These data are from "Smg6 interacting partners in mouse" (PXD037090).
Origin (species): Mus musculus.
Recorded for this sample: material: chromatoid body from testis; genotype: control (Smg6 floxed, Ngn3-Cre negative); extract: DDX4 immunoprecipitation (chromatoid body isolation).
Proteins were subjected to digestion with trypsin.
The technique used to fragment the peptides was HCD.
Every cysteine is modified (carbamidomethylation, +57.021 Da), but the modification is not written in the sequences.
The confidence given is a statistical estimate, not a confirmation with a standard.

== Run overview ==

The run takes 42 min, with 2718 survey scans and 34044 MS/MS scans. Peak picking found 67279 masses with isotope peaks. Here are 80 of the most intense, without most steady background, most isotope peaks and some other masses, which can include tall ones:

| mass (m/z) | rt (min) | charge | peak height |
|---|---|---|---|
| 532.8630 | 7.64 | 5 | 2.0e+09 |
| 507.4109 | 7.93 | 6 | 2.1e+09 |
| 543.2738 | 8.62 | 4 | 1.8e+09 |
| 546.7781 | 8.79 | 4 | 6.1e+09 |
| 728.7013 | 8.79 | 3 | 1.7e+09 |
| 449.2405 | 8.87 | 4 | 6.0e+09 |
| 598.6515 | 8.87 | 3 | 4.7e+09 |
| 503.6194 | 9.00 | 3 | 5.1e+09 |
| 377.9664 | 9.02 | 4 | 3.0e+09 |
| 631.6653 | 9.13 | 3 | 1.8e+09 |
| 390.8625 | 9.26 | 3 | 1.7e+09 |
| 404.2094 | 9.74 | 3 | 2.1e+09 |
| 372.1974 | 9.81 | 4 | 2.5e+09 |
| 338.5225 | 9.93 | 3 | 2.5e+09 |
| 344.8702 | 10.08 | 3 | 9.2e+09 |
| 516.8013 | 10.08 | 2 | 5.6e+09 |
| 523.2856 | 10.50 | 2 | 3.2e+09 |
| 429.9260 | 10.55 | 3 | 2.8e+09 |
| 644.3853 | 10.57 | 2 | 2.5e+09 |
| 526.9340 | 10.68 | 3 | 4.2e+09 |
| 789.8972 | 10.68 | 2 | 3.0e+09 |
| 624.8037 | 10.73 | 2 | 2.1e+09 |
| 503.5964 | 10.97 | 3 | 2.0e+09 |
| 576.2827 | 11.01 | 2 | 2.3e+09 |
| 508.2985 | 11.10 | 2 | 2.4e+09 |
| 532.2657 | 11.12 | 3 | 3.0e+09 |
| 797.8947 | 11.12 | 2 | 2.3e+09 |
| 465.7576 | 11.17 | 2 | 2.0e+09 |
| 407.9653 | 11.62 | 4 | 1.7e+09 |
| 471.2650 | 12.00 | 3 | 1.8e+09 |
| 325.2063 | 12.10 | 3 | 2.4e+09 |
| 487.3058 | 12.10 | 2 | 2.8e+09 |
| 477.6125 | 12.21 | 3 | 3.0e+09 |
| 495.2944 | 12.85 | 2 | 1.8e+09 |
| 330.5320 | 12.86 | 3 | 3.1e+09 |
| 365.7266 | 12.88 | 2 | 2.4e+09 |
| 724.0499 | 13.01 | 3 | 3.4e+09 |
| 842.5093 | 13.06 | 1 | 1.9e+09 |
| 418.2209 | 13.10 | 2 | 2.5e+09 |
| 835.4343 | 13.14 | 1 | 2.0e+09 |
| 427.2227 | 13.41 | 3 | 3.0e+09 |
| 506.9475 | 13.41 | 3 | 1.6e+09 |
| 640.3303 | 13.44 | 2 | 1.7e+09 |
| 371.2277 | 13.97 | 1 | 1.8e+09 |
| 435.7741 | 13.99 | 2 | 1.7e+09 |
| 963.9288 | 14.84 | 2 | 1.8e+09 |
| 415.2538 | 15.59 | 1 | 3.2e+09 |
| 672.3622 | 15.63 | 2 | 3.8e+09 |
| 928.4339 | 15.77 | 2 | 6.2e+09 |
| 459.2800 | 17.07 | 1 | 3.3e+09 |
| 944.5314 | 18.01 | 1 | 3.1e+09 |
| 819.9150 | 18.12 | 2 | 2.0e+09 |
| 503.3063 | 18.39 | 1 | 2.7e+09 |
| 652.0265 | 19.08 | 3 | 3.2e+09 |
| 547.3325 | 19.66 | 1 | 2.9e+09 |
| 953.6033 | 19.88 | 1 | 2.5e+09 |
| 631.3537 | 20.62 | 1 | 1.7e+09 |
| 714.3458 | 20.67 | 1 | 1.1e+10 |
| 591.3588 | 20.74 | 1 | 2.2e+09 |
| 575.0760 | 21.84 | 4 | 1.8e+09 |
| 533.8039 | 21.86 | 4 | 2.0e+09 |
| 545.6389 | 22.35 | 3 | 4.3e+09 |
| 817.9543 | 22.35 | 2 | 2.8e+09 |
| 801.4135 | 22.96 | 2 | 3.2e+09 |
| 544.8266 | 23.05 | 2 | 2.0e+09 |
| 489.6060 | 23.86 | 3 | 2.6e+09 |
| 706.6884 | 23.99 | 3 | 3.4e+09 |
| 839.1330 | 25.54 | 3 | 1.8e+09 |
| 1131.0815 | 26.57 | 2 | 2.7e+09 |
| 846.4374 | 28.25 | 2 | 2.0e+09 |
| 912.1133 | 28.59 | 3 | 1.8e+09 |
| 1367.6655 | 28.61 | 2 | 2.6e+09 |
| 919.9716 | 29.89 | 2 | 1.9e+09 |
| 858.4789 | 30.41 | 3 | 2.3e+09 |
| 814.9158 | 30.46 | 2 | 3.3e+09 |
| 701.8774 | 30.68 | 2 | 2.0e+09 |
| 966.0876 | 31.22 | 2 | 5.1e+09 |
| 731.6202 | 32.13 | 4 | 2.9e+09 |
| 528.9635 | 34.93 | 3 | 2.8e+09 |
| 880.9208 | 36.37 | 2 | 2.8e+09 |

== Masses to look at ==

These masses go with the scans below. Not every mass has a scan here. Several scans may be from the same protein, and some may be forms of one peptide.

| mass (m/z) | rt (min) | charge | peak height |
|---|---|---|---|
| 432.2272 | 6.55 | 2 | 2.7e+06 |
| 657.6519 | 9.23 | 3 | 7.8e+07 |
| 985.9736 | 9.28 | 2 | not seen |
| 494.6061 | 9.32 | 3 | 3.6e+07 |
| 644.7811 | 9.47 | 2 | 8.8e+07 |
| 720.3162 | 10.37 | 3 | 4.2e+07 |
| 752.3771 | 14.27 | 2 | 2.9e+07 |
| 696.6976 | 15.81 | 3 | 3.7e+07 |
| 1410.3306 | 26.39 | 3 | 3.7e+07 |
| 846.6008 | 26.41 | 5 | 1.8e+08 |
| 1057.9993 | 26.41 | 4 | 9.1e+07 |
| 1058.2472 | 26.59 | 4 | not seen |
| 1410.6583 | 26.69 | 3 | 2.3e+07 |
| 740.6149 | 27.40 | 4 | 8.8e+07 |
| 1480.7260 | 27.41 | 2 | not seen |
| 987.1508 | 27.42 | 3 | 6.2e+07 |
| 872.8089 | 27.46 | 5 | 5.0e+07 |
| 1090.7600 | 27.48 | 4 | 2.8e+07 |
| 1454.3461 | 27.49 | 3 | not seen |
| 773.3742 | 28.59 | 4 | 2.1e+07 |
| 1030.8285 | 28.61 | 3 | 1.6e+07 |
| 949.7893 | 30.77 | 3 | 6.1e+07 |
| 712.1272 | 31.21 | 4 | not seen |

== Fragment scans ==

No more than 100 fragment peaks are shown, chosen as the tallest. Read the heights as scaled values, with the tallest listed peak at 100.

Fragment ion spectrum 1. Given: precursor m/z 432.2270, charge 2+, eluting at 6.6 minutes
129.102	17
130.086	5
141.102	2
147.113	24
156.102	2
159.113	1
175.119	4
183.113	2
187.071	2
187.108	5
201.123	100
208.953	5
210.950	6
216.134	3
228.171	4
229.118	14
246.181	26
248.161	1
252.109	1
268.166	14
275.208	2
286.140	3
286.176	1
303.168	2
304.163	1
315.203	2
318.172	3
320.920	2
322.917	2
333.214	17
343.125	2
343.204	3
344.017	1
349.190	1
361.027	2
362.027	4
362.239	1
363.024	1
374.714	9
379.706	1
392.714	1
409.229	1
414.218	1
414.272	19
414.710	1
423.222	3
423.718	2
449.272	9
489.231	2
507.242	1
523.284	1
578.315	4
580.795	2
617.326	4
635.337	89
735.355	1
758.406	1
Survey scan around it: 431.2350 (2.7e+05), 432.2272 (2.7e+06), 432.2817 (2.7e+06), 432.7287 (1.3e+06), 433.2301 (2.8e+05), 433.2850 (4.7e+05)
Labelled peaks: 147.113: y1 +K, 275.208: y2 +K, 362.239: y3 +S, 449.272: y4 +S, 578.315: y5 +E, 635.337: y6 +G, 318.172: y6 2+, 374.714: y7 2+ +I, 229.118: b2 +DI, 286.140: b3 +G, 129.102: y1-H2O, 130.086: y1-NH3, 216.134: y4-H2O 2+, 617.326: y6-H2O, 201.123: a2, 423.222: precursor-H2O 2+, 423.718: precursor-NH3 2+, 187.071: int(GE), 303.168: int(SSK)
Ranking:
1. DIGESSKK (confident, 99%)

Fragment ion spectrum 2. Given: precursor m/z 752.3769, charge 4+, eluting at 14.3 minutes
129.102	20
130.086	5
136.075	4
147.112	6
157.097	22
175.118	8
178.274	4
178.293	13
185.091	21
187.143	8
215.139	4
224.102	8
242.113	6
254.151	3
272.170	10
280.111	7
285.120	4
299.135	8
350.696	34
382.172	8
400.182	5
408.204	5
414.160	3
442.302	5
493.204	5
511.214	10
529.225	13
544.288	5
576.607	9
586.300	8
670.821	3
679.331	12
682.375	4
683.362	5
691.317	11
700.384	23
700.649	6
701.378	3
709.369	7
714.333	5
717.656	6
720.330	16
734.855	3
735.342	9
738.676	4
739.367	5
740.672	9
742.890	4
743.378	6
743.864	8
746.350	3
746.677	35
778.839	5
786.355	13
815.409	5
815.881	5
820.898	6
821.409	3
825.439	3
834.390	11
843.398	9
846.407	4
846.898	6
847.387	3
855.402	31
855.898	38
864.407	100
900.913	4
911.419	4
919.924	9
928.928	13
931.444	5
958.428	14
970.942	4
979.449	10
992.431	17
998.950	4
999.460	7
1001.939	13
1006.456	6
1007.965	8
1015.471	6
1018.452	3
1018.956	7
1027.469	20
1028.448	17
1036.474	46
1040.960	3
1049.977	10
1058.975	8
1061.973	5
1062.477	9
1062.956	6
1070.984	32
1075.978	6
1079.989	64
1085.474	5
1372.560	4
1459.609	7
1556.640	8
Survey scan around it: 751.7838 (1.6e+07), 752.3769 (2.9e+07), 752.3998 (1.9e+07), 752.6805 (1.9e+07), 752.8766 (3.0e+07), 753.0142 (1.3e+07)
Labelled peaks: none
Ranking: none found

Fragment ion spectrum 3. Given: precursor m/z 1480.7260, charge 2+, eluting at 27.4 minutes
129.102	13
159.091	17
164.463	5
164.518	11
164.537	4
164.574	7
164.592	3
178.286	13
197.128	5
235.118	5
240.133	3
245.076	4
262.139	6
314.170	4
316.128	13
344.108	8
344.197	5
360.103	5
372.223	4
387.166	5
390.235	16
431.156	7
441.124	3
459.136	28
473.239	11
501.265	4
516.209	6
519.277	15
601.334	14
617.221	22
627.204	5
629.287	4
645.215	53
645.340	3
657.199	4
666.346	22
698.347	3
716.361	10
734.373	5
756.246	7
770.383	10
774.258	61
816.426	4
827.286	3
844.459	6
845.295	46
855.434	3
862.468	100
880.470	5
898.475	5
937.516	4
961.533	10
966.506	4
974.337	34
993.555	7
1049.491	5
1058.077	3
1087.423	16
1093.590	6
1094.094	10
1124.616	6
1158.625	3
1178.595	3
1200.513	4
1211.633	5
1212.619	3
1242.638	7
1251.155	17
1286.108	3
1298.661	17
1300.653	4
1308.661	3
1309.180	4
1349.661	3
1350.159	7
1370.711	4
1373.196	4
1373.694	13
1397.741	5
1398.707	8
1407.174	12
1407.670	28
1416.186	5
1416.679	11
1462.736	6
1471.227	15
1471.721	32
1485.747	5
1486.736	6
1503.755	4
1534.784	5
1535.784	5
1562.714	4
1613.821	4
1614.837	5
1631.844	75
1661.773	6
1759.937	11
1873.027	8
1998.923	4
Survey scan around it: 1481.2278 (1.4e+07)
Labelled peaks: 262.139: y2 +DK, 390.235: y3 +K, 519.277: y4 +E, 666.346: y5 +F, 862.468: y7 +PV, 961.533: y8 +V, 1211.633: y10 +SY, 1298.661: y11 +S, 1397.741: y12 +V, 1534.784: y13 +H, 1631.844: y14 +P, 816.426: y14 2+, 1759.937: y15 +K, 880.470: y15 2+, 1873.027: y16 +L, 993.555: y17 2+ +I, 1058.077: y18 2+ +E, 1093.590: y19 2+ +A, 1251.155: y21 2+ +WE, 1308.661: y22 2+ +D, 1373.196: y23 2+ +E, 1286.108: b22 2+, 1350.159: b23 2+ +K, 1407.670: b24 2+ +D, 129.102: y1-H2O, 372.223: y3-H2O, 501.265: y4-H2O, 844.459: y7-H2O, 1613.821: y14-H2O, 1242.638: y21-NH3 2+, 1471.721: precursor-H2O 2+, 197.128: int(VP), 235.118: int(PH), 245.076: int(DE), 314.170: int(AEI), 316.128: int(WE), 344.197: int(PVF), 360.103: int(DED), 387.166: int(WEA), 431.156: int(EDW), 473.239: int(PVFE), 516.209: int(WEAE), 601.334: int(PVFEK), 716.361: int(PVFEKD), 159.091: immonium W, 1094.094: y19 2+ iso1, 1373.694: y23 2+ iso1, 1535.784: y13 iso1, 1614.837: y14-H2O iso1
Ranking:
1. [+43.0058]-GDEDWEAEILKPHVSSYVPVFEKDK (tentative, 45%)
2. none of these (tentative, 55%)

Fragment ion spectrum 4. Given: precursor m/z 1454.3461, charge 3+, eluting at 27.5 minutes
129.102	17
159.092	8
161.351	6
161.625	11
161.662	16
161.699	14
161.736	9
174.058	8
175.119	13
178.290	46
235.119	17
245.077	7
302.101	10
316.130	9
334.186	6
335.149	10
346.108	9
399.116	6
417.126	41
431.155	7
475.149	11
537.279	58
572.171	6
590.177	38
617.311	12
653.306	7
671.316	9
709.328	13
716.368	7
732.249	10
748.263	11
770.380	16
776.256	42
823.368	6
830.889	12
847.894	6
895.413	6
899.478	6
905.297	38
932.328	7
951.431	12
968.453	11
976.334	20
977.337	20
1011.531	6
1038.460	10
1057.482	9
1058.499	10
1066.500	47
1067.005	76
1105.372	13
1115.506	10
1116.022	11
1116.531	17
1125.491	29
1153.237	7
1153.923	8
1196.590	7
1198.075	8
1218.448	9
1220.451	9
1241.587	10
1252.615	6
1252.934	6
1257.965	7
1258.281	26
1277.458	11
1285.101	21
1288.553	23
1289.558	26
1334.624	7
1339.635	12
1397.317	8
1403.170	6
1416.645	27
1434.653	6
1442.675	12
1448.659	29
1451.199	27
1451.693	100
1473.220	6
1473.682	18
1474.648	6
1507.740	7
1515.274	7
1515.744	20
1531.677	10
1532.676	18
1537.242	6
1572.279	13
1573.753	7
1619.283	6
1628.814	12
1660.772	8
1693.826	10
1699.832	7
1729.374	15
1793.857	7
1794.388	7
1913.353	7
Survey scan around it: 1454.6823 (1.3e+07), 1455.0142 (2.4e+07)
Labelled peaks: 175.119: y1 +R, 537.279: y4 +TFN, 709.328: y6 +GD, 823.368: y7 +N, 951.431: y9 +GA, 1038.460: y10 +S, 1125.491: y11 +S, 1288.553: y12 +Y, 1416.645: y13 +K, 1531.677: y14 +D, 968.453: y17 2+ +FEK, 1066.500: y19 2+ +PV, 1116.022: y20 2+ +V, 1451.199: y26 2+, 977.337: b8, 847.894: b14 2+, 1115.506: b19 2+, 1537.242: b26 2+, 1442.675: y26-NH3 2+, 1057.482: b18-NH3 2+, 1448.659: precursor-NH3 3+, 334.186: int(PHV), 417.126: int(GDED), 431.155: int(EDW), 671.316: int(PHVSSY), 159.092: immonium W, 1067.005: y19 2+ iso1, 1116.531: y20 2+ iso1, 1289.558: y12 iso1, 1532.676: y14 iso1
Ranking:
1. [+43.0058]-MGDEDWEAEILKPHVSSYVPVFEKDKYSSGANGDTFNR (doubtful, 35%)
2. none of these (leaning, 65%)

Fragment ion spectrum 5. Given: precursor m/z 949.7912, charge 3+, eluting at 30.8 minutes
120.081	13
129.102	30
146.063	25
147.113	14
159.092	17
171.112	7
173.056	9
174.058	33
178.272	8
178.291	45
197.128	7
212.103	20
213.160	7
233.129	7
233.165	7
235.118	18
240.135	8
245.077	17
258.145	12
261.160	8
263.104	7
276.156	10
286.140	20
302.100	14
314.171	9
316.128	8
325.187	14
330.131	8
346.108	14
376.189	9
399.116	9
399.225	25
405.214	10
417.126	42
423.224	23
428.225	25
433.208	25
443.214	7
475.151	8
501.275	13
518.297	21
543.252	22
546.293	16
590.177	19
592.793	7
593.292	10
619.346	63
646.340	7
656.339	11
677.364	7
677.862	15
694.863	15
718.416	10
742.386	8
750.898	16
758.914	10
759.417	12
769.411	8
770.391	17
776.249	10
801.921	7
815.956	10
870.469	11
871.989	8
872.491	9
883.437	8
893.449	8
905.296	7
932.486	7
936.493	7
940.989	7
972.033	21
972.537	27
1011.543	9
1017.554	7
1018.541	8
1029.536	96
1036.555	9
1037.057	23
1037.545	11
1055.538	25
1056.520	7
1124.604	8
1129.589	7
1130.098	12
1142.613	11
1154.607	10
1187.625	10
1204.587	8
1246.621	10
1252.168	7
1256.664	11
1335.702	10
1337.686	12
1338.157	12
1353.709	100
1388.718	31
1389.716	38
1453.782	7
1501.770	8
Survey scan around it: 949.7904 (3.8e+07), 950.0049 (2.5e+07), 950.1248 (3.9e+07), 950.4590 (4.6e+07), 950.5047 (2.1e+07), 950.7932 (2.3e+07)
Labelled peaks: 147.113: y1 +K, 276.156: y2 +E, 423.224: y3 +F, 619.346: y5 +PV, 718.416: y6 +V, 1055.538: y9 +SSY, 1154.607: y10 +V, 646.340: y11 2+ +H, 1388.718: y12 +P, 694.863: y12 2+, 758.914: y13 2+ +K, 871.989: y15 2+ +IL, 972.033: y17 2+ +AE, 1036.555: y18 2+ +E, 1129.589: y19 2+ +W, 174.058: b1 +[+42.0106]-M, 346.108: b3 +GD, 475.151: b4 +E, 590.177: b5 +D, 776.249: b6 +W, 905.296: b7 +E, 129.102: y1-H2O, 258.145: y2-H2O, 405.214: y3-H2O, 1037.545: y9-H2O, 146.063: a1, 302.100: int(GDE), 314.171: int(AEI), 330.131: int(EAE), 376.189: int(VFE), 417.126: int(GDED), 443.214: int(EAEI), 120.081: immonium F, 159.092: immonium W, 759.417: y13 2+ iso1, 872.491: y15 2+ iso1, 972.537: y17 2+ iso1, 1130.098: y19 2+ iso1, 1389.716: y12 iso1
Ranking:
1. [+42.0106]-MGDEDWEAEILKPHVSSYVPVFEK (confident, 99%)
Likely co-fragmented peptide: LGLDFPNLPYLIDGSHK, 2+, precursor 950.01. Ions: 171.112: b2, 399.225: b4, 428.225: y4, 543.252: y5, 546.293: b5, 656.339: y6, 870.469: b8, 932.486: y8, 1029.536: y9, 1142.613: y10, 1256.664: y11, 1353.709: y12

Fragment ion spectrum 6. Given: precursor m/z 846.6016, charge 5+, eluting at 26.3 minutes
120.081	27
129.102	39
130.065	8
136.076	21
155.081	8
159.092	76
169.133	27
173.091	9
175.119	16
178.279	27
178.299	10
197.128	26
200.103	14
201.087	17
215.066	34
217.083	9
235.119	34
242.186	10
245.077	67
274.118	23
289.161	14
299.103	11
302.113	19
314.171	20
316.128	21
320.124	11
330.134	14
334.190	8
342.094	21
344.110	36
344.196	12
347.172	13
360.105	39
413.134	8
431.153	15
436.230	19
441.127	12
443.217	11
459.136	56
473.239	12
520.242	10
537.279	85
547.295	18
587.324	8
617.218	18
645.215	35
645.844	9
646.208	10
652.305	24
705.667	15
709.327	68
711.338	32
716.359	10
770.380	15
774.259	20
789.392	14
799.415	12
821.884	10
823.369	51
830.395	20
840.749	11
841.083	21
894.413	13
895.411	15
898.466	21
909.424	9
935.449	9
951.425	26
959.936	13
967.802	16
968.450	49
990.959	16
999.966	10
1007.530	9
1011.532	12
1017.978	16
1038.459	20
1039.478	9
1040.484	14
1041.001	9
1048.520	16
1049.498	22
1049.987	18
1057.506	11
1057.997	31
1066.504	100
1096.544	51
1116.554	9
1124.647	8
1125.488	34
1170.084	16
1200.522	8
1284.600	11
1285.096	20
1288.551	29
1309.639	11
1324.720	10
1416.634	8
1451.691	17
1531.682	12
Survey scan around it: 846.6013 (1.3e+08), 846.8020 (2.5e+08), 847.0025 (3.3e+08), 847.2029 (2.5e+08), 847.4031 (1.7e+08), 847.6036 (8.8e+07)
Labelled peaks: 175.119: y1 +R, 289.161: y2 +N, 436.230: y3 +F, 537.279: y4 +T, 652.305: y5 +D, 709.327: y6 +G, 823.369: y7 +N, 894.413: y8 +A, 951.425: y9 +G, 1038.459: y10 +S, 1125.488: y11 +S, 1288.551: y12 +Y, 1416.634: y13 +K, 1531.682: y14 +D, 830.395: y15 2+ +K, 968.450: y17 2+ +FE, 1017.978: y18 2+ +V, 1066.504: y19 2+ +P, 711.338: y19 3+, 1284.600: y23 2+, 935.449: y25 3+ +HV, 967.802: y26 3+ +P, 215.066: b2 +[+42.0106]-GD, 344.110: b3 +E, 459.136: b4 +D, 645.215: b5 +W, 774.259: b6 +E, 999.966: b17 2+, 1049.498: b18 2+ +V, 821.884: y15-NH3 2+, 959.936: y17-NH3 2+, 1057.506: y19-H2O 2+, 1057.997: y19-NH3 2+, 441.127: b4-H2O, 909.424: b16-H2O 2+, 990.959: b17-H2O 2+, 1040.484: b18-H2O 2+, 617.218: a5, 169.133: int(VP-CO), 173.091: int(EA-CO), 197.128: int(VP), 201.087: int(EA), 217.083: int(DT), 235.119: int(PH), 242.186: int(LK), 245.077: int(DE), 274.118: int(DW-CO), 302.113: int(DW), 314.171: int(AEI), 316.128: int(WE), 334.190: int(PHV), 342.094: int(DED-H2O), 344.196: int(PVF), 360.105: int(DED), 431.153: int(EDW), 443.217: int(EAEI), 473.239: int(PVFE), 520.242: int(FEKD), 716.359: int(PVFEKD), 120.081: immonium F, 136.076: immonium Y, 159.092: immonium W, 895.411: y8 iso1, 1285.096: y23 2+ iso1
Ranking:
1. [+42.0106]-GDEDWEAEILKPHVSSYVPVFEKDKYSSGANGDTFNR (confident, 99%)

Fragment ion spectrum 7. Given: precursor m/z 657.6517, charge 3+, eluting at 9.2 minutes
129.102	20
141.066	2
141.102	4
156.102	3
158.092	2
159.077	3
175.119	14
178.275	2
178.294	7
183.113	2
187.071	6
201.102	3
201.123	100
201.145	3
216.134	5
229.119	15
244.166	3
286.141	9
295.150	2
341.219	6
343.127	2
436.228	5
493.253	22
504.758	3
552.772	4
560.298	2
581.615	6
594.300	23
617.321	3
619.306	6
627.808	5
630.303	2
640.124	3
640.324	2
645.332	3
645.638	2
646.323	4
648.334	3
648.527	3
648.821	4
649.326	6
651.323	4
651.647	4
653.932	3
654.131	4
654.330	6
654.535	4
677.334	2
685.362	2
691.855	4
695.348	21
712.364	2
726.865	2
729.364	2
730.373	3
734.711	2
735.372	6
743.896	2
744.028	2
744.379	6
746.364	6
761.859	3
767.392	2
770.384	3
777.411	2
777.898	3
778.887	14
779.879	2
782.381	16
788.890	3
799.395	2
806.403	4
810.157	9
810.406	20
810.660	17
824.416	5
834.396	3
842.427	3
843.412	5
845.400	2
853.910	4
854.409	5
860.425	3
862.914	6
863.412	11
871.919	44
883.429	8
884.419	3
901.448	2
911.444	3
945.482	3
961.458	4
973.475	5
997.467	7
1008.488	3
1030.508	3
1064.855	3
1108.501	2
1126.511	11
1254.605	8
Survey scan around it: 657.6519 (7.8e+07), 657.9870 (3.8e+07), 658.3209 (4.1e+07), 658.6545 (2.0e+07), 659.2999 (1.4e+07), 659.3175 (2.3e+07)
Compared with scan 1, the neutral mass is about 1107.49 Da heavier. The peaks in common include scan 1's b2 and b3. Shifted by that mass, divided by the ion's charge: scan 1's y1 to 1254.605 (y12 here), y6 2+ to 871.919 (y17 2+ here).
Labelled peaks: 175.119: y1 +R, 436.228: y4 +GFG, 493.253: y5 +G, 594.300: y6 +T, 695.348: y7 +T, 782.381: y8 +S, 883.429: y9 +T, 997.467: y10 +N, 1126.511: y11 +E, 1254.605: y12 +K, 627.808: y12 2+, 691.855: y13 2+ +K, 735.372: y14 2+ +S, 778.887: y15 2+ +S, 843.412: y16 2+ +E, 871.919: y17 2+ +G, 581.615: y17 3+, 619.306: y18 3+ +I, 229.119: b2 +DI, 286.141: b3 +G, 158.092: y1-NH3, 677.334: y7-H2O, 1108.501: y11-H2O, 726.865: y14-NH3 2+, 834.396: y16-H2O 2+, 862.914: y17-H2O 2+, 863.412: y17-NH3 2+, 201.123: a2, 651.647: precursor-H2O 3+, 141.066: int(TG-H2O), 159.077: int(TG), 187.071: int(GE), 216.134: int(SK)
Ranking:
1. DIGESSKKENTSTTGGFGR (confident, 99%)

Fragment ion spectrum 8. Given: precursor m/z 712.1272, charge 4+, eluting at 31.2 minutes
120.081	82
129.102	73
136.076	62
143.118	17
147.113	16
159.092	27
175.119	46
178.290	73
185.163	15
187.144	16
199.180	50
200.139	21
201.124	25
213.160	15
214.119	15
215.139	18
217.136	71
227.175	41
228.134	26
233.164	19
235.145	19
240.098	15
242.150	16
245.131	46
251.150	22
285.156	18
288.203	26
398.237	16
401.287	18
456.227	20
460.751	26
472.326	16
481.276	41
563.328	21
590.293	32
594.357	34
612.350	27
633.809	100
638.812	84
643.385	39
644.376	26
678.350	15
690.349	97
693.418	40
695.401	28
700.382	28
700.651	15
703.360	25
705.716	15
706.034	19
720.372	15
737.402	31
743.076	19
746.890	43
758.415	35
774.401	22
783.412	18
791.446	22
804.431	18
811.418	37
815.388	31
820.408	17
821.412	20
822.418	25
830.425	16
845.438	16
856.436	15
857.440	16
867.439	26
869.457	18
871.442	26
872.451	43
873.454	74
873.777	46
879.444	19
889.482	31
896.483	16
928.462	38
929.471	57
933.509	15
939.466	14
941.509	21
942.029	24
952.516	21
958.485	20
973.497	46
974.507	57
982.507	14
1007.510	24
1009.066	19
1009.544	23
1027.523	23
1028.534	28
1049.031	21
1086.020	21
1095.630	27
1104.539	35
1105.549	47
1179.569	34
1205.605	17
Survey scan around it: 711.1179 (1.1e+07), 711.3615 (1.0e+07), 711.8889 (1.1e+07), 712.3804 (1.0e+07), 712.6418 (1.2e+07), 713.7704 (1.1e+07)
Labelled peaks: 175.119: y1 +R, 288.203: y2 +L, 791.446: y6, 460.751: y7 2+ +E, 1179.569: y10 +GSD, 590.293: y10 2+, 633.809: y11 2+ +S, 690.349: y12 2+ +L, 746.890: y13 2+ +L, 811.418: y14 2+ +E, 1049.031: y18 2+, 873.454: y23 3+, 227.175: b2 +IL, 1095.630: b10, 612.350: b11 2+ +Q, 1027.523: b19 2+, 1104.539: y9-H2O, 896.483: b17-H2O 2+, 199.180: a2, 120.081: immonium F, 136.076: immonium Y, 1105.549: y9-H2O iso1
Ranking:
1. ILSPSHLSFIQELLSGSDESYRPLR picked at isotope +1 (confident, 99%)

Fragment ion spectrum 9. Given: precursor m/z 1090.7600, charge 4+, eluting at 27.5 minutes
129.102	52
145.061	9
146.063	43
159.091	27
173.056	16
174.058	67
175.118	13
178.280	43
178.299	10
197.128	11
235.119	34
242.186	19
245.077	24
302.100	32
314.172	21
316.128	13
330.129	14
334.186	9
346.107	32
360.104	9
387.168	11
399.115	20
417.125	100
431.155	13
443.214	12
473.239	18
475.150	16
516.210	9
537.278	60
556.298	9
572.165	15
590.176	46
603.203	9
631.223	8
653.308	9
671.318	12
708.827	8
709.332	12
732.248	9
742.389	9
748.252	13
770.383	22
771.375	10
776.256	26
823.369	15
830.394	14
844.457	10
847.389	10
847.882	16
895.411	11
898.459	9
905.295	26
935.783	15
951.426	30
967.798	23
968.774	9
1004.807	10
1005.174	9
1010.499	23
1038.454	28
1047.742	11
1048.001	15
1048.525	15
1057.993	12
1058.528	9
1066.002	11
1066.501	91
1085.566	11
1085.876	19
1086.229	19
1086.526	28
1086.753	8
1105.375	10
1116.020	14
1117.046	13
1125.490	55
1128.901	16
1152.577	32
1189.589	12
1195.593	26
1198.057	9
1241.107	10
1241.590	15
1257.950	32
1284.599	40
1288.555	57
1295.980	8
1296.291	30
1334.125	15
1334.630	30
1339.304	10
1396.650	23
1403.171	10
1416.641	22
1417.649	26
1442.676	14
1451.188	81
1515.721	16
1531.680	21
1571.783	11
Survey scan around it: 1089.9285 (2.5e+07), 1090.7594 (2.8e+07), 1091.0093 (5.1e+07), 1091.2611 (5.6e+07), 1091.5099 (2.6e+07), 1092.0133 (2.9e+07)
Against scan 6, the neutral mass is about 131.04 Da heavier. Shared peaks include scan 6's y11, y12, y13, y14, y15 2+, y19 2+, y23 2+ and y26 3+. Shifted by that mass: scan 6's b2 to 346.107 (b3 here), b3 to 475.150 (b4 here), b4 to 590.176 (b5 here), b5 to 776.256 (b6 here), b6 to 905.295 (b7 here).
Labelled peaks: 175.118: y1 +R, 537.278: y4 +TFN, 709.332: y6 +GD, 823.369: y7 +N, 951.426: y9 +GA, 1038.454: y10 +S, 1125.490: y11 +S, 1288.555: y12 +Y, 1416.641: y13 +K, 708.827: y13 2+, 1531.680: y14 +D, 830.394: y15 2+ +K, 1066.501: y19 2+, 1241.107: y22 2+ +SYV, 1284.599: y23 2+ +S, 1334.125: y24 2+ +V, 1451.188: y26 2+ +PH, 967.798: y26 3+, 1010.499: y27 3+ +K, 1571.783: y28 2+ +L, 1085.876: y29 3+ +I, 1128.901: y30 3+ +E, 1152.577: y31 3+ +A, 1195.593: y32 3+ +E, 1295.980: y34 3+ +DW, 174.058: b1 +[+42.0106]-M, 346.107: b3 +GD, 475.150: b4 +E, 590.176: b5 +D, 776.256: b6 +W, 905.295: b7 +E, 1105.375: b9 +AE, 847.389: b14 2+, 1057.993: y19-NH3 2+, 1442.676: y26-NH3 2+, 572.165: b5-H2O, 146.063: a1, 145.061: int(SG), 173.056: int(GD), 197.128: int(VP), 235.119: int(PH), 242.186: int(LK), 245.077: int(DE), 302.100: int(GDE), 314.172: int(AEI), 316.128: int(WE), 330.129: int(EAE), 334.186: int(PHV), 360.104: int(DED), 387.168: int(WEA), 417.125: int(GDED), 431.155: int(EDW), 443.214: int(EAEI), 473.239: int(PVFE), 516.210: int(WEAE), 671.318: int(PHVSSY), 159.091: immonium W, 1334.630: y24 2+ iso1, 1417.649: y13 iso1
Ranking:
1. [+42.0106]-MGDEDWEAEILKPHVSSYVPVFEKDKYSSGANGDTFNR (confident, 99%)

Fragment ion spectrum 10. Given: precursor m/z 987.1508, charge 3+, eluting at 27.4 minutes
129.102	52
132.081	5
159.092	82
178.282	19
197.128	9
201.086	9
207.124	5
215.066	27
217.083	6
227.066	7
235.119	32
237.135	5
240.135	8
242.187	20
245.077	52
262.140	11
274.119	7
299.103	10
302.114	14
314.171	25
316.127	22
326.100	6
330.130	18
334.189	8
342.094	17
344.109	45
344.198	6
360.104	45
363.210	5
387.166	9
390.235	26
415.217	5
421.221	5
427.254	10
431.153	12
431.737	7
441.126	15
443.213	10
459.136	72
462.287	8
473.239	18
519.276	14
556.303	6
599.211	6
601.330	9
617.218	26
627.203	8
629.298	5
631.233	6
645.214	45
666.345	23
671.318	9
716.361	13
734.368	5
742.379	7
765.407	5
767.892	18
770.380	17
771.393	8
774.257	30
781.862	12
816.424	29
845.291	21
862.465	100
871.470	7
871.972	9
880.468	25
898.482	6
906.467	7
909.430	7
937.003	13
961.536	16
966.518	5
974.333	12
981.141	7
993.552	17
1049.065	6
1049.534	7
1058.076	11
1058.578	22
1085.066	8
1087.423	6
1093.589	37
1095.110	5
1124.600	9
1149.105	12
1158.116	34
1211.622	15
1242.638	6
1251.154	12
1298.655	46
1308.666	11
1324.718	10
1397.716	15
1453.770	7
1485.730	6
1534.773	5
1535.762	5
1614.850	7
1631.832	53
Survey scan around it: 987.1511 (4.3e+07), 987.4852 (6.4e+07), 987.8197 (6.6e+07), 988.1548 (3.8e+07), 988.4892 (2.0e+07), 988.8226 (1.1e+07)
Compared with scan 6, the neutral mass is about 1269.54 Da lighter. Recurring here: scan 6's b2, b3, b4, b5 and b6. Moved by the same mass, divided by the ion's charge: that scan's y14 to 262.140 (y2 here), y19 2+ to 431.737 (y7 2+ here).
Labelled peaks: 262.140: y2 +DK, 390.235: y3 +K, 519.276: y4 +E, 666.345: y5 +F, 765.407: y6 +V, 862.465: y7 +P, 431.737: y7 2+, 961.536: y8 +V, 1124.600: y9 +Y, 1211.622: y10 +S, 1298.655: y11 +S, 1397.716: y12 +V, 1534.773: y13 +H, 767.892: y13 2+, 1631.832: y14 +P, 816.424: y14 2+, 880.468: y15 2+ +K, 937.003: y16 2+ +L, 993.552: y17 2+ +I, 1058.076: y18 2+ +E, 1093.589: y19 2+ +A, 1158.116: y20 2+ +E, 1251.154: y21 2+ +W, 1308.666: y22 2+ +D, 215.066: b2 +[+42.0106]-GD, 344.109: b3 +E, 459.136: b4 +D, 645.214: b5 +W, 774.257: b6 +E, 845.291: b7 +A, 974.333: b8 +E, 1087.423: b9 +I, 781.862: b13 2+, 129.102: y1-H2O, 871.470: y15-H2O 2+, 1049.065: y18-H2O 2+, 1085.066: y19-NH3 2+, 1149.105: y20-H2O 2+, 1242.638: y21-NH3 2+, 326.100: b3-H2O, 441.126: b4-H2O, 627.203: b5-H2O, 909.430: b16-H2O 2+, 617.218: a5, 981.141: precursor-H2O 3+, 197.128: int(VP), 201.086: int(EA), 207.124: int(PH-CO), 217.083: int(DE-CO), 227.066: int(DE-H2O), 235.119: int(PH), 237.135: int(HV), 242.187: int(LK), 245.077: int(DE), 274.119: int(DW-CO), 302.114: int(DW), 314.171: int(AEI), 316.127: int(WE), 330.130: int(EAE), 334.189: int(PHV), 342.094: int(DED-H2O), 344.198: int(PVF), 360.104: int(DED), 363.210: int(KPH), 387.166: int(WEA), 421.221: int(PHVS), 427.254: int(AEIL), 431.153: int(EDW), 443.213: int(EAEI), 473.239: int(PVFE), 601.330: int(PVFEK), 716.361: int(PVFEKD), 159.092: immonium W, 871.972: y15-H2O 2+ iso1, 1058.578: y18 2+ iso1
Ranking:
1. [+42.0106]-GDEDWEAEILKPHVSSYVPVFEKDK (confident, 99%)

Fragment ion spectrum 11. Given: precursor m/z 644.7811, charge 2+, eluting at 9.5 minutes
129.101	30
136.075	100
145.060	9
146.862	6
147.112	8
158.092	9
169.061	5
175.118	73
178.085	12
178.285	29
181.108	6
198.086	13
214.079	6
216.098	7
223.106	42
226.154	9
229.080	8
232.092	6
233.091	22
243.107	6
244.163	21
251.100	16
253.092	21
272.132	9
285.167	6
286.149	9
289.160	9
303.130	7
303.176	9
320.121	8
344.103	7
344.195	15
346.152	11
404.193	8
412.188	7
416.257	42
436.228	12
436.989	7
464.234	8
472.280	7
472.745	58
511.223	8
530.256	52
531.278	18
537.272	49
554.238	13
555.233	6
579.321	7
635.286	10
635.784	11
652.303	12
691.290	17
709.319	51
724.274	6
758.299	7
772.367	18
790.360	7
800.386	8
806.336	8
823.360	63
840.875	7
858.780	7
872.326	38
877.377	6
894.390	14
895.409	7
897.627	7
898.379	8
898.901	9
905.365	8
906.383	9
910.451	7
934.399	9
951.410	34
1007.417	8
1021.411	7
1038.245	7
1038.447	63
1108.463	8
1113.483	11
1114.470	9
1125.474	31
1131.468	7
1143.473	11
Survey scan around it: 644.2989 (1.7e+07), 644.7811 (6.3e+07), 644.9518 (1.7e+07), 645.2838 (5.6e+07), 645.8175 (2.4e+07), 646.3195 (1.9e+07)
Against scan 6, this peptide measures about 2940.42 Da lighter. Recurring here: that scan's y3, y4, y5, y6, y7, y9, y10 and y11.
Labelled peaks: 175.118: y1 +R, 289.160: y2 +N, 436.228: y3 +F, 537.272: y4 +T, 652.303: y5 +D, 709.319: y6 +G, 823.360: y7 +N, 412.188: y7 2+, 894.390: y8 +A, 951.410: y9 +G, 1038.447: y10 +S, 1125.474: y11 +S, 251.100: b2 +YS, 158.092: y1-NH3, 272.132: y2-NH3, 635.286: y5-NH3, 346.152: y6-H2O 2+, 806.336: y7-NH3, 877.377: y8-NH3, 934.399: y9-NH3, 1021.411: y10-NH3, 511.223: y10-NH3 2+, 1108.463: y11-NH3, 554.238: y11-H2O 2+, 233.091: b2-H2O, 320.121: b3-H2O, 223.106: a2, 635.784: precursor-H2O 2+, 145.060: int(SG), 198.086: int(SGA-H2O), 214.079: int(SSG-H2O), 216.098: int(SGA), 232.092: int(SSG), 243.107: int(GAN), 303.130: int(SSGA), 136.075: immonium Y
Ranking:
1. YSSGANGDTFNR (confident, 99%)

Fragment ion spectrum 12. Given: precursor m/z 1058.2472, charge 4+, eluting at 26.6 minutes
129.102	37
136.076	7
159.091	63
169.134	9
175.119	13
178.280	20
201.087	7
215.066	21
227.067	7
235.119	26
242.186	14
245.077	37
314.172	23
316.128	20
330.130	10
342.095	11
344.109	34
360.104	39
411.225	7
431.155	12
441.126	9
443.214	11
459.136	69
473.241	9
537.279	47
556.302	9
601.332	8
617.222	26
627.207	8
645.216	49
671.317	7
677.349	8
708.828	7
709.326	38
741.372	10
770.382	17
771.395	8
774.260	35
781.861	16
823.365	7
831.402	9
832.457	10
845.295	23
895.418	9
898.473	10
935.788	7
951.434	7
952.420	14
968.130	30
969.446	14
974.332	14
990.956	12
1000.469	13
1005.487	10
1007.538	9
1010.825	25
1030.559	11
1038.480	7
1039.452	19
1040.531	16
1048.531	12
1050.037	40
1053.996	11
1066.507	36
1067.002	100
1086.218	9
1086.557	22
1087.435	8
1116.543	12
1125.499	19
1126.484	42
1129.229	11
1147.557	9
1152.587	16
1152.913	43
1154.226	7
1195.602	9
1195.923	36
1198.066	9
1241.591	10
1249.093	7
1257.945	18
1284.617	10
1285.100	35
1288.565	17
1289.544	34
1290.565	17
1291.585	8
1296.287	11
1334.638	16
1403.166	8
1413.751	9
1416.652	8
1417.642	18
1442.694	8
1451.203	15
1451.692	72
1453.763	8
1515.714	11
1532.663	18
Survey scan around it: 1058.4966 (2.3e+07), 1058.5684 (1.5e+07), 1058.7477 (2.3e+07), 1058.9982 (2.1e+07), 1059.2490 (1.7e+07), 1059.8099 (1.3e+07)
Labelled peaks: 175.119: y1 +R, 537.279: y4 +TFN, 709.326: y6 +GD, 823.365: y7 +N, 951.434: y9 +GA, 1038.480: y10 +S, 1125.499: y11 +S, 1288.565: y12 +Y, 1416.652: y13 +K, 708.828: y13 2+, 1066.507: y19 2+, 1284.617: y23 2+, 1451.203: y26 2+ +PHV, 1152.587: y31 3+, 1195.602: y32 3+ +E, 1000.469: b17 2+, 1442.694: y26-NH3 2+, 1053.996: precursor-NH3 4+, 136.076: immonium Y, 159.091: immonium W, 1152.913: y31 3+ iso1
Ranking:
1. [+43.0058]-GDEDWEAEILKPHVSSYVPVFEKDKYSSGANGDTFNR (doubtful, 30%)
2. none of these (leaning, 70%)

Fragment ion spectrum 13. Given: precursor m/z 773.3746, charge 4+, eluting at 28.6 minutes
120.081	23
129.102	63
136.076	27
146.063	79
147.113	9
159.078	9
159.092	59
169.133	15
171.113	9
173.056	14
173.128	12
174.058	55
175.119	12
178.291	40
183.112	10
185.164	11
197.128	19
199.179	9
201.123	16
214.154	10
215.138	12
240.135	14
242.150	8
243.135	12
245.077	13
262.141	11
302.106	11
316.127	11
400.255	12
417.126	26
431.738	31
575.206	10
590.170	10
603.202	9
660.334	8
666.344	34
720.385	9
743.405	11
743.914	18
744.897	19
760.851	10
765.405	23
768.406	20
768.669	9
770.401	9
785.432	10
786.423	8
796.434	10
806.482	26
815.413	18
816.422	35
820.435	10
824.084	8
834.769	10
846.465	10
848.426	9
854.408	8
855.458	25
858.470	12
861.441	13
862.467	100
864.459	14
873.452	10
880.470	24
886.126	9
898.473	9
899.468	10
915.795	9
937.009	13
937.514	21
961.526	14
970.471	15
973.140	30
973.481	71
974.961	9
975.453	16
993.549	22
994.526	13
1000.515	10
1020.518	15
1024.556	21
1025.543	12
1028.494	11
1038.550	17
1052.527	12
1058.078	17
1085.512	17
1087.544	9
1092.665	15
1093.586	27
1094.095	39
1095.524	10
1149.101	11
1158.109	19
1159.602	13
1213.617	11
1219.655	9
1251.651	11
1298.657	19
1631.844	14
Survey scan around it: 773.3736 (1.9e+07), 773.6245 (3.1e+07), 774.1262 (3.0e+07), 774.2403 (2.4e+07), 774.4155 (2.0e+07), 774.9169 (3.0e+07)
Against scan 10, the neutral mass is about 131.04 Da heavier. Shared peaks include that scan's y14, y14 2+, y15 2+, y16 2+, y17 2+, y18 2+, y19 2+ and y20 2+. Moved by the same mass: that scan's b4 to 590.170 (b5 here).
Labelled peaks: 147.113: y1 +K, 262.141: y2 +D, 666.344: y5 +FEK, 765.405: y6 +V, 862.467: y7 +P, 431.738: y7 2+, 961.526: y8 +V, 1298.657: y11 +SSY, 1631.844: y14 +PHV, 816.422: y14 2+, 880.470: y15 2+ +K, 937.009: y16 2+ +L, 993.549: y17 2+ +I, 1058.078: y18 2+ +E, 1093.586: y19 2+ +A, 1158.109: y20 2+ +E, 915.795: y23 3+ +EDW, 973.140: y25 3+ +GD, 174.058: b1 +[+42.0106]-M, 590.170: b5, 129.102: y1-H2O, 1149.101: y20-H2O 2+, 146.063: a1, 417.126: int(GDED), 120.081: immonium F, 136.076: immonium Y, 159.092: immonium W, 937.514: y16 2+ iso1, 973.481: y25 3+ iso1, 1094.095: y19 2+ iso1
Ranking:
1. [+42.0106]-MGDEDWEAEILKPHVSSYVPVFEKDK (confident, 99%)

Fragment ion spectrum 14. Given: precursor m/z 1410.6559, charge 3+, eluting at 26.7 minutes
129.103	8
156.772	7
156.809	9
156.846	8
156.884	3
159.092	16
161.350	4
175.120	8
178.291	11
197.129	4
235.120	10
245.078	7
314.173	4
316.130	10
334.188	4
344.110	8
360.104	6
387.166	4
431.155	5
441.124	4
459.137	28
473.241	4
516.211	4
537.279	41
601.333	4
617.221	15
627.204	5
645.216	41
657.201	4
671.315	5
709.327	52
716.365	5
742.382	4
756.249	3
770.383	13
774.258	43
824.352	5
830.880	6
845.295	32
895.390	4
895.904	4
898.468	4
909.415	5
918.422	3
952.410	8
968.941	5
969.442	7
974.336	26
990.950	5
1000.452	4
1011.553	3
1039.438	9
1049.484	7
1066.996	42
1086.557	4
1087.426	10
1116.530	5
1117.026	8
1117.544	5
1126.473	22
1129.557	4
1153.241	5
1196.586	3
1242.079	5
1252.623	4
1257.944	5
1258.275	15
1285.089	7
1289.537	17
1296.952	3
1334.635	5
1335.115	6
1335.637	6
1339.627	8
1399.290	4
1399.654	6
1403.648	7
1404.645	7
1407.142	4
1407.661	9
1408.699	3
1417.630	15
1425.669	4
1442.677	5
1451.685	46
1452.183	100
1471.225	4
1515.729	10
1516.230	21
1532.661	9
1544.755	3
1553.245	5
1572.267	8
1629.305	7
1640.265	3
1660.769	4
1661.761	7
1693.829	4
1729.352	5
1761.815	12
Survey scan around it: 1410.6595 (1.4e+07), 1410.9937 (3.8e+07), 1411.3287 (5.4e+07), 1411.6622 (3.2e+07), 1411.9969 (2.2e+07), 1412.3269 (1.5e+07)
Labelled peaks: none
Ranking: unknown

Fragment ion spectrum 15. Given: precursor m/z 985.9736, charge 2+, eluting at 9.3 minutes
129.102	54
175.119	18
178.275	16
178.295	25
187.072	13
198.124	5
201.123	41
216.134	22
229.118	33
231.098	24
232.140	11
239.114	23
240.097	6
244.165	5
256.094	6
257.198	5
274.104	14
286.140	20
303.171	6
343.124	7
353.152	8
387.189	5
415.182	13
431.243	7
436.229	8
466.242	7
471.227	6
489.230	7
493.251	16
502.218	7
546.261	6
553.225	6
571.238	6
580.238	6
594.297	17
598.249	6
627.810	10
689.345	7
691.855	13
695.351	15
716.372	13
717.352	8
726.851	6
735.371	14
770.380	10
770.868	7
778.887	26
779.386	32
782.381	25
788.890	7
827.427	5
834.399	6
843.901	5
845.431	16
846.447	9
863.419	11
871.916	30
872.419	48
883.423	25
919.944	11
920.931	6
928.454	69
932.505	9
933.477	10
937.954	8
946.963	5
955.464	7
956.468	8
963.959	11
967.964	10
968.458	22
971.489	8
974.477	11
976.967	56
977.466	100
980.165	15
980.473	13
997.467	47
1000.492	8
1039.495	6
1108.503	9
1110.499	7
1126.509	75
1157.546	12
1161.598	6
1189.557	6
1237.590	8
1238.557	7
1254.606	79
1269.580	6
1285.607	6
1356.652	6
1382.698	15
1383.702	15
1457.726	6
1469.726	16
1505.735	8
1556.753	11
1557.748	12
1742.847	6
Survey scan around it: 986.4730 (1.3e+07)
The same neutral mass as scan 7, at another charge and at about the same time. Shared peaks include scan 7's y10, y11, y12, y12 2+, y13 2+, y14 2+, y15 2+ and y17 2+.
Labelled peaks: 175.119: y1 +R, 232.140: y2 +G, 436.229: y4 +GF, 493.251: y5 +G, 594.297: y6 +T, 695.351: y7 +T, 782.381: y8 +S, 883.423: y9 +T, 997.467: y10 +N, 1126.509: y11 +E, 1254.606: y12 +K, 627.810: y12 2+, 1382.698: y13 +K, 691.855: y13 2+, 1469.726: y14 +S, 735.371: y14 2+, 1556.753: y15 +S, 778.887: y15 2+, 1742.847: y17 +GE, 871.916: y17 2+, 928.454: y18 2+ +I, 229.118: b2 +DI, 286.140: b3 +G, 415.182: b4 +E, 502.218: b5 +S, 717.352: b7 +SK, 845.431: b8 +K, 974.477: b9 +E, 1189.557: b11 +NT, 1108.503: y11-H2O, 1237.590: y12-NH3, 726.851: y14-NH3 2+, 770.380: y15-NH3 2+, 834.399: y16-H2O 2+, 863.419: y17-NH3 2+, 919.944: y18-NH3 2+, 571.238: b6-H2O, 827.427: b8-H2O, 956.468: b9-H2O, 201.123: a2, 387.189: a4, 689.345: a7, 976.967: precursor-H2O 2+, 977.466: precursor-NH3 2+, 187.072: int(GE), 198.124: int(SK-H2O), 216.134: int(SK), 256.094: int(GES-H2O), 257.198: int(KK), 274.104: int(GES), 779.386: y15 2+ iso1, 872.419: y17 2+ iso1, 1383.702: y13 iso1, 1557.748: y15 iso1
Ranking:
1. DIGESSKKENTSTTGGFGR (confident, 99%)

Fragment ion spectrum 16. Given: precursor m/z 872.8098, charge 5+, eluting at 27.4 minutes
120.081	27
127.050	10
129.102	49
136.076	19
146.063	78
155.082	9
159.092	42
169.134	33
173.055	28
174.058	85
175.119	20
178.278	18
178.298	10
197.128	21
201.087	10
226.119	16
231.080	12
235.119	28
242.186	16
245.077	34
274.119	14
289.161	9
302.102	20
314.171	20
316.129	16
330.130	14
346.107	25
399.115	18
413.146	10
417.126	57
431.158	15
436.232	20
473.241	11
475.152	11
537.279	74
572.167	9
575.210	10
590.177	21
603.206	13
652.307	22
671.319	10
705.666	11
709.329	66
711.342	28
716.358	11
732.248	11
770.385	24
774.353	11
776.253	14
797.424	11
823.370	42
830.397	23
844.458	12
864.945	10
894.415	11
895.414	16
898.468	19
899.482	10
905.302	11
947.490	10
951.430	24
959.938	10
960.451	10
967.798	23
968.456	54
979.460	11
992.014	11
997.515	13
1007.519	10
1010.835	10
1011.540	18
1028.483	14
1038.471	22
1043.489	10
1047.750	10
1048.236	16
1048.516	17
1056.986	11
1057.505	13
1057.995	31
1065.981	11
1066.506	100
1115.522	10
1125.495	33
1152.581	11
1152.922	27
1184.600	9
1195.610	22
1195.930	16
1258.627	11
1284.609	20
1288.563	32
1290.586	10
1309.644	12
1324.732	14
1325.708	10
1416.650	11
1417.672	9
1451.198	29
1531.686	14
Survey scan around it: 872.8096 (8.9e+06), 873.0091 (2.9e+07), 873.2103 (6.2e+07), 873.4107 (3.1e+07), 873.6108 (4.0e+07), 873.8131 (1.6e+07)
The same neutral mass as scan 9, at another charge and at about the same time. Recurring here: that scan's y14, y15 2+, y19 2+, y23 2+, y26 2+, y26 3+, y31 3+ and y32 3+.
Labelled peaks: 175.119: y1 +R, 289.161: y2 +N, 436.232: y3 +F, 537.279: y4 +T, 652.307: y5 +D, 709.329: y6 +G, 823.370: y7 +N, 894.415: y8 +A, 951.430: y9 +G, 1038.471: y10 +S, 1125.495: y11 +S, 1288.563: y12 +Y, 1416.650: y13 +K, 1531.686: y14 +D, 830.397: y15 2+ +K, 968.456: y17 2+ +FE, 1066.506: y19 2+ +PV, 711.342: y19 3+, 1284.609: y23 2+, 1451.198: y26 2+ +PHV, 967.798: y26 3+, 1152.581: y31 3+, 1195.610: y32 3+ +E, 174.058: b1 +[+42.0106]-M, 231.080: b2 +G, 346.107: b3 +D, 475.152: b4 +E, 590.177: b5 +D, 776.253: b6 +W, 905.302: b7 +E, 959.938: y17-NH3 2+, 1057.505: y19-H2O 2+, 1057.995: y19-NH3 2+, 572.167: b5-H2O, 146.063: a1, 169.134: int(VP-CO), 173.055: int(GD), 197.128: int(VP), 201.087: int(EA), 235.119: int(PH), 242.186: int(LK), 245.077: int(DE), 314.171: int(AEI), 316.129: int(WE), 330.130: int(EAE), 413.146: int(EDW-H2O), 417.126: int(GDED), 431.158: int(EDW), 473.241: int(PVFE), 671.319: int(PHVSSY), 716.358: int(PVFEKD), 120.081: immonium F, 136.076: immonium Y, 159.092: immonium W, 1152.922: y31 3+ iso1
Ranking:
1. [+42.0106]-MGDEDWEAEILKPHVSSYVPVFEKDKYSSGANGDTFNR (confident, 99%)

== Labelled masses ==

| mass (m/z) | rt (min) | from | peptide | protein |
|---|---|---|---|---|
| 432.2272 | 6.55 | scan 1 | DIGESSKK | Ddx4 |
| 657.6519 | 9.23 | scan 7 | DIGESSKKENTSTTGGFGR | Ddx4 |
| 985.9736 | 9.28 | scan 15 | DIGESSKKENTSTTGGFGR | Ddx4 |
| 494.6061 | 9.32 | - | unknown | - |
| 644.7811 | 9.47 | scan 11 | YSSGANGDTFNR | Ddx4 |
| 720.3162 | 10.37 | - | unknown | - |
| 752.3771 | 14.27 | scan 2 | unknown | - |
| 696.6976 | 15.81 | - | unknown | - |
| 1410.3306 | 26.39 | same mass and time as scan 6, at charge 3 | [+42.0106]-GDEDWEAEILKPHVSSYVPVFEKDKYSSGANGDTFNR | Ddx4 |
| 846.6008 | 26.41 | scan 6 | [+42.0106]-GDEDWEAEILKPHVSSYVPVFEKDKYSSGANGDTFNR | Ddx4 |
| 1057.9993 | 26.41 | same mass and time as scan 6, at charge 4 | [+42.0106]-GDEDWEAEILKPHVSSYVPVFEKDKYSSGANGDTFNR | Ddx4 |
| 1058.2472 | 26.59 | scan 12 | [+43.0058]-GDEDWEAEILKPHVSSYVPVFEKDKYSSGANGDTFNR (only a guess) | Ddx4, if the peptide is right |
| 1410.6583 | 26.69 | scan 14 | unknown | - |
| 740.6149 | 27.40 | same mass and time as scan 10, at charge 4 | [+42.0106]-GDEDWEAEILKPHVSSYVPVFEKDK | Ddx4 |
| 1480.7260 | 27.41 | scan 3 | [+43.0058]-GDEDWEAEILKPHVSSYVPVFEKDK (only a guess) | Ddx4, if the peptide is right |
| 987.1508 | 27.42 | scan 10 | [+42.0106]-GDEDWEAEILKPHVSSYVPVFEKDK | Ddx4 |
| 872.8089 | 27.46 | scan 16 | [+42.0106]-MGDEDWEAEILKPHVSSYVPVFEKDKYSSGANGDTFNR | Ddx4 |
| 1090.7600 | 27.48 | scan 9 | [+42.0106]-MGDEDWEAEILKPHVSSYVPVFEKDKYSSGANGDTFNR | Ddx4 |
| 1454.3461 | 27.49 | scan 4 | [+43.0058]-MGDEDWEAEILKPHVSSYVPVFEKDKYSSGANGDTFNR (only a guess) | Ddx4, if the peptide is right |
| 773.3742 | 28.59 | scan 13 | [+42.0106]-MGDEDWEAEILKPHVSSYVPVFEKDK | Ddx4 |
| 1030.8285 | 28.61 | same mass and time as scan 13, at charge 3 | [+42.0106]-MGDEDWEAEILKPHVSSYVPVFEKDK | Ddx4 |
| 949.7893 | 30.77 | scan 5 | [+42.0106]-MGDEDWEAEILKPHVSSYVPVFEK | Ddx4 |
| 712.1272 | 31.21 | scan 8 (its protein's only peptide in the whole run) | ILSPSHLSFIQELLSGSDESYRPLR picked at isotope +1 | Stk36 (rests on one peptide) |

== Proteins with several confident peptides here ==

- Scans 1, 5, 6, 7, 9, 10, 11, 13, 15 and 16: 8 peptides of ATP-dependent RNA helicase DDX4 (Ddx4, Q61496). These scans cover residues 1-38 and 44-62 of its 702 residues. Scans 3, 4 and 12 may belong here too.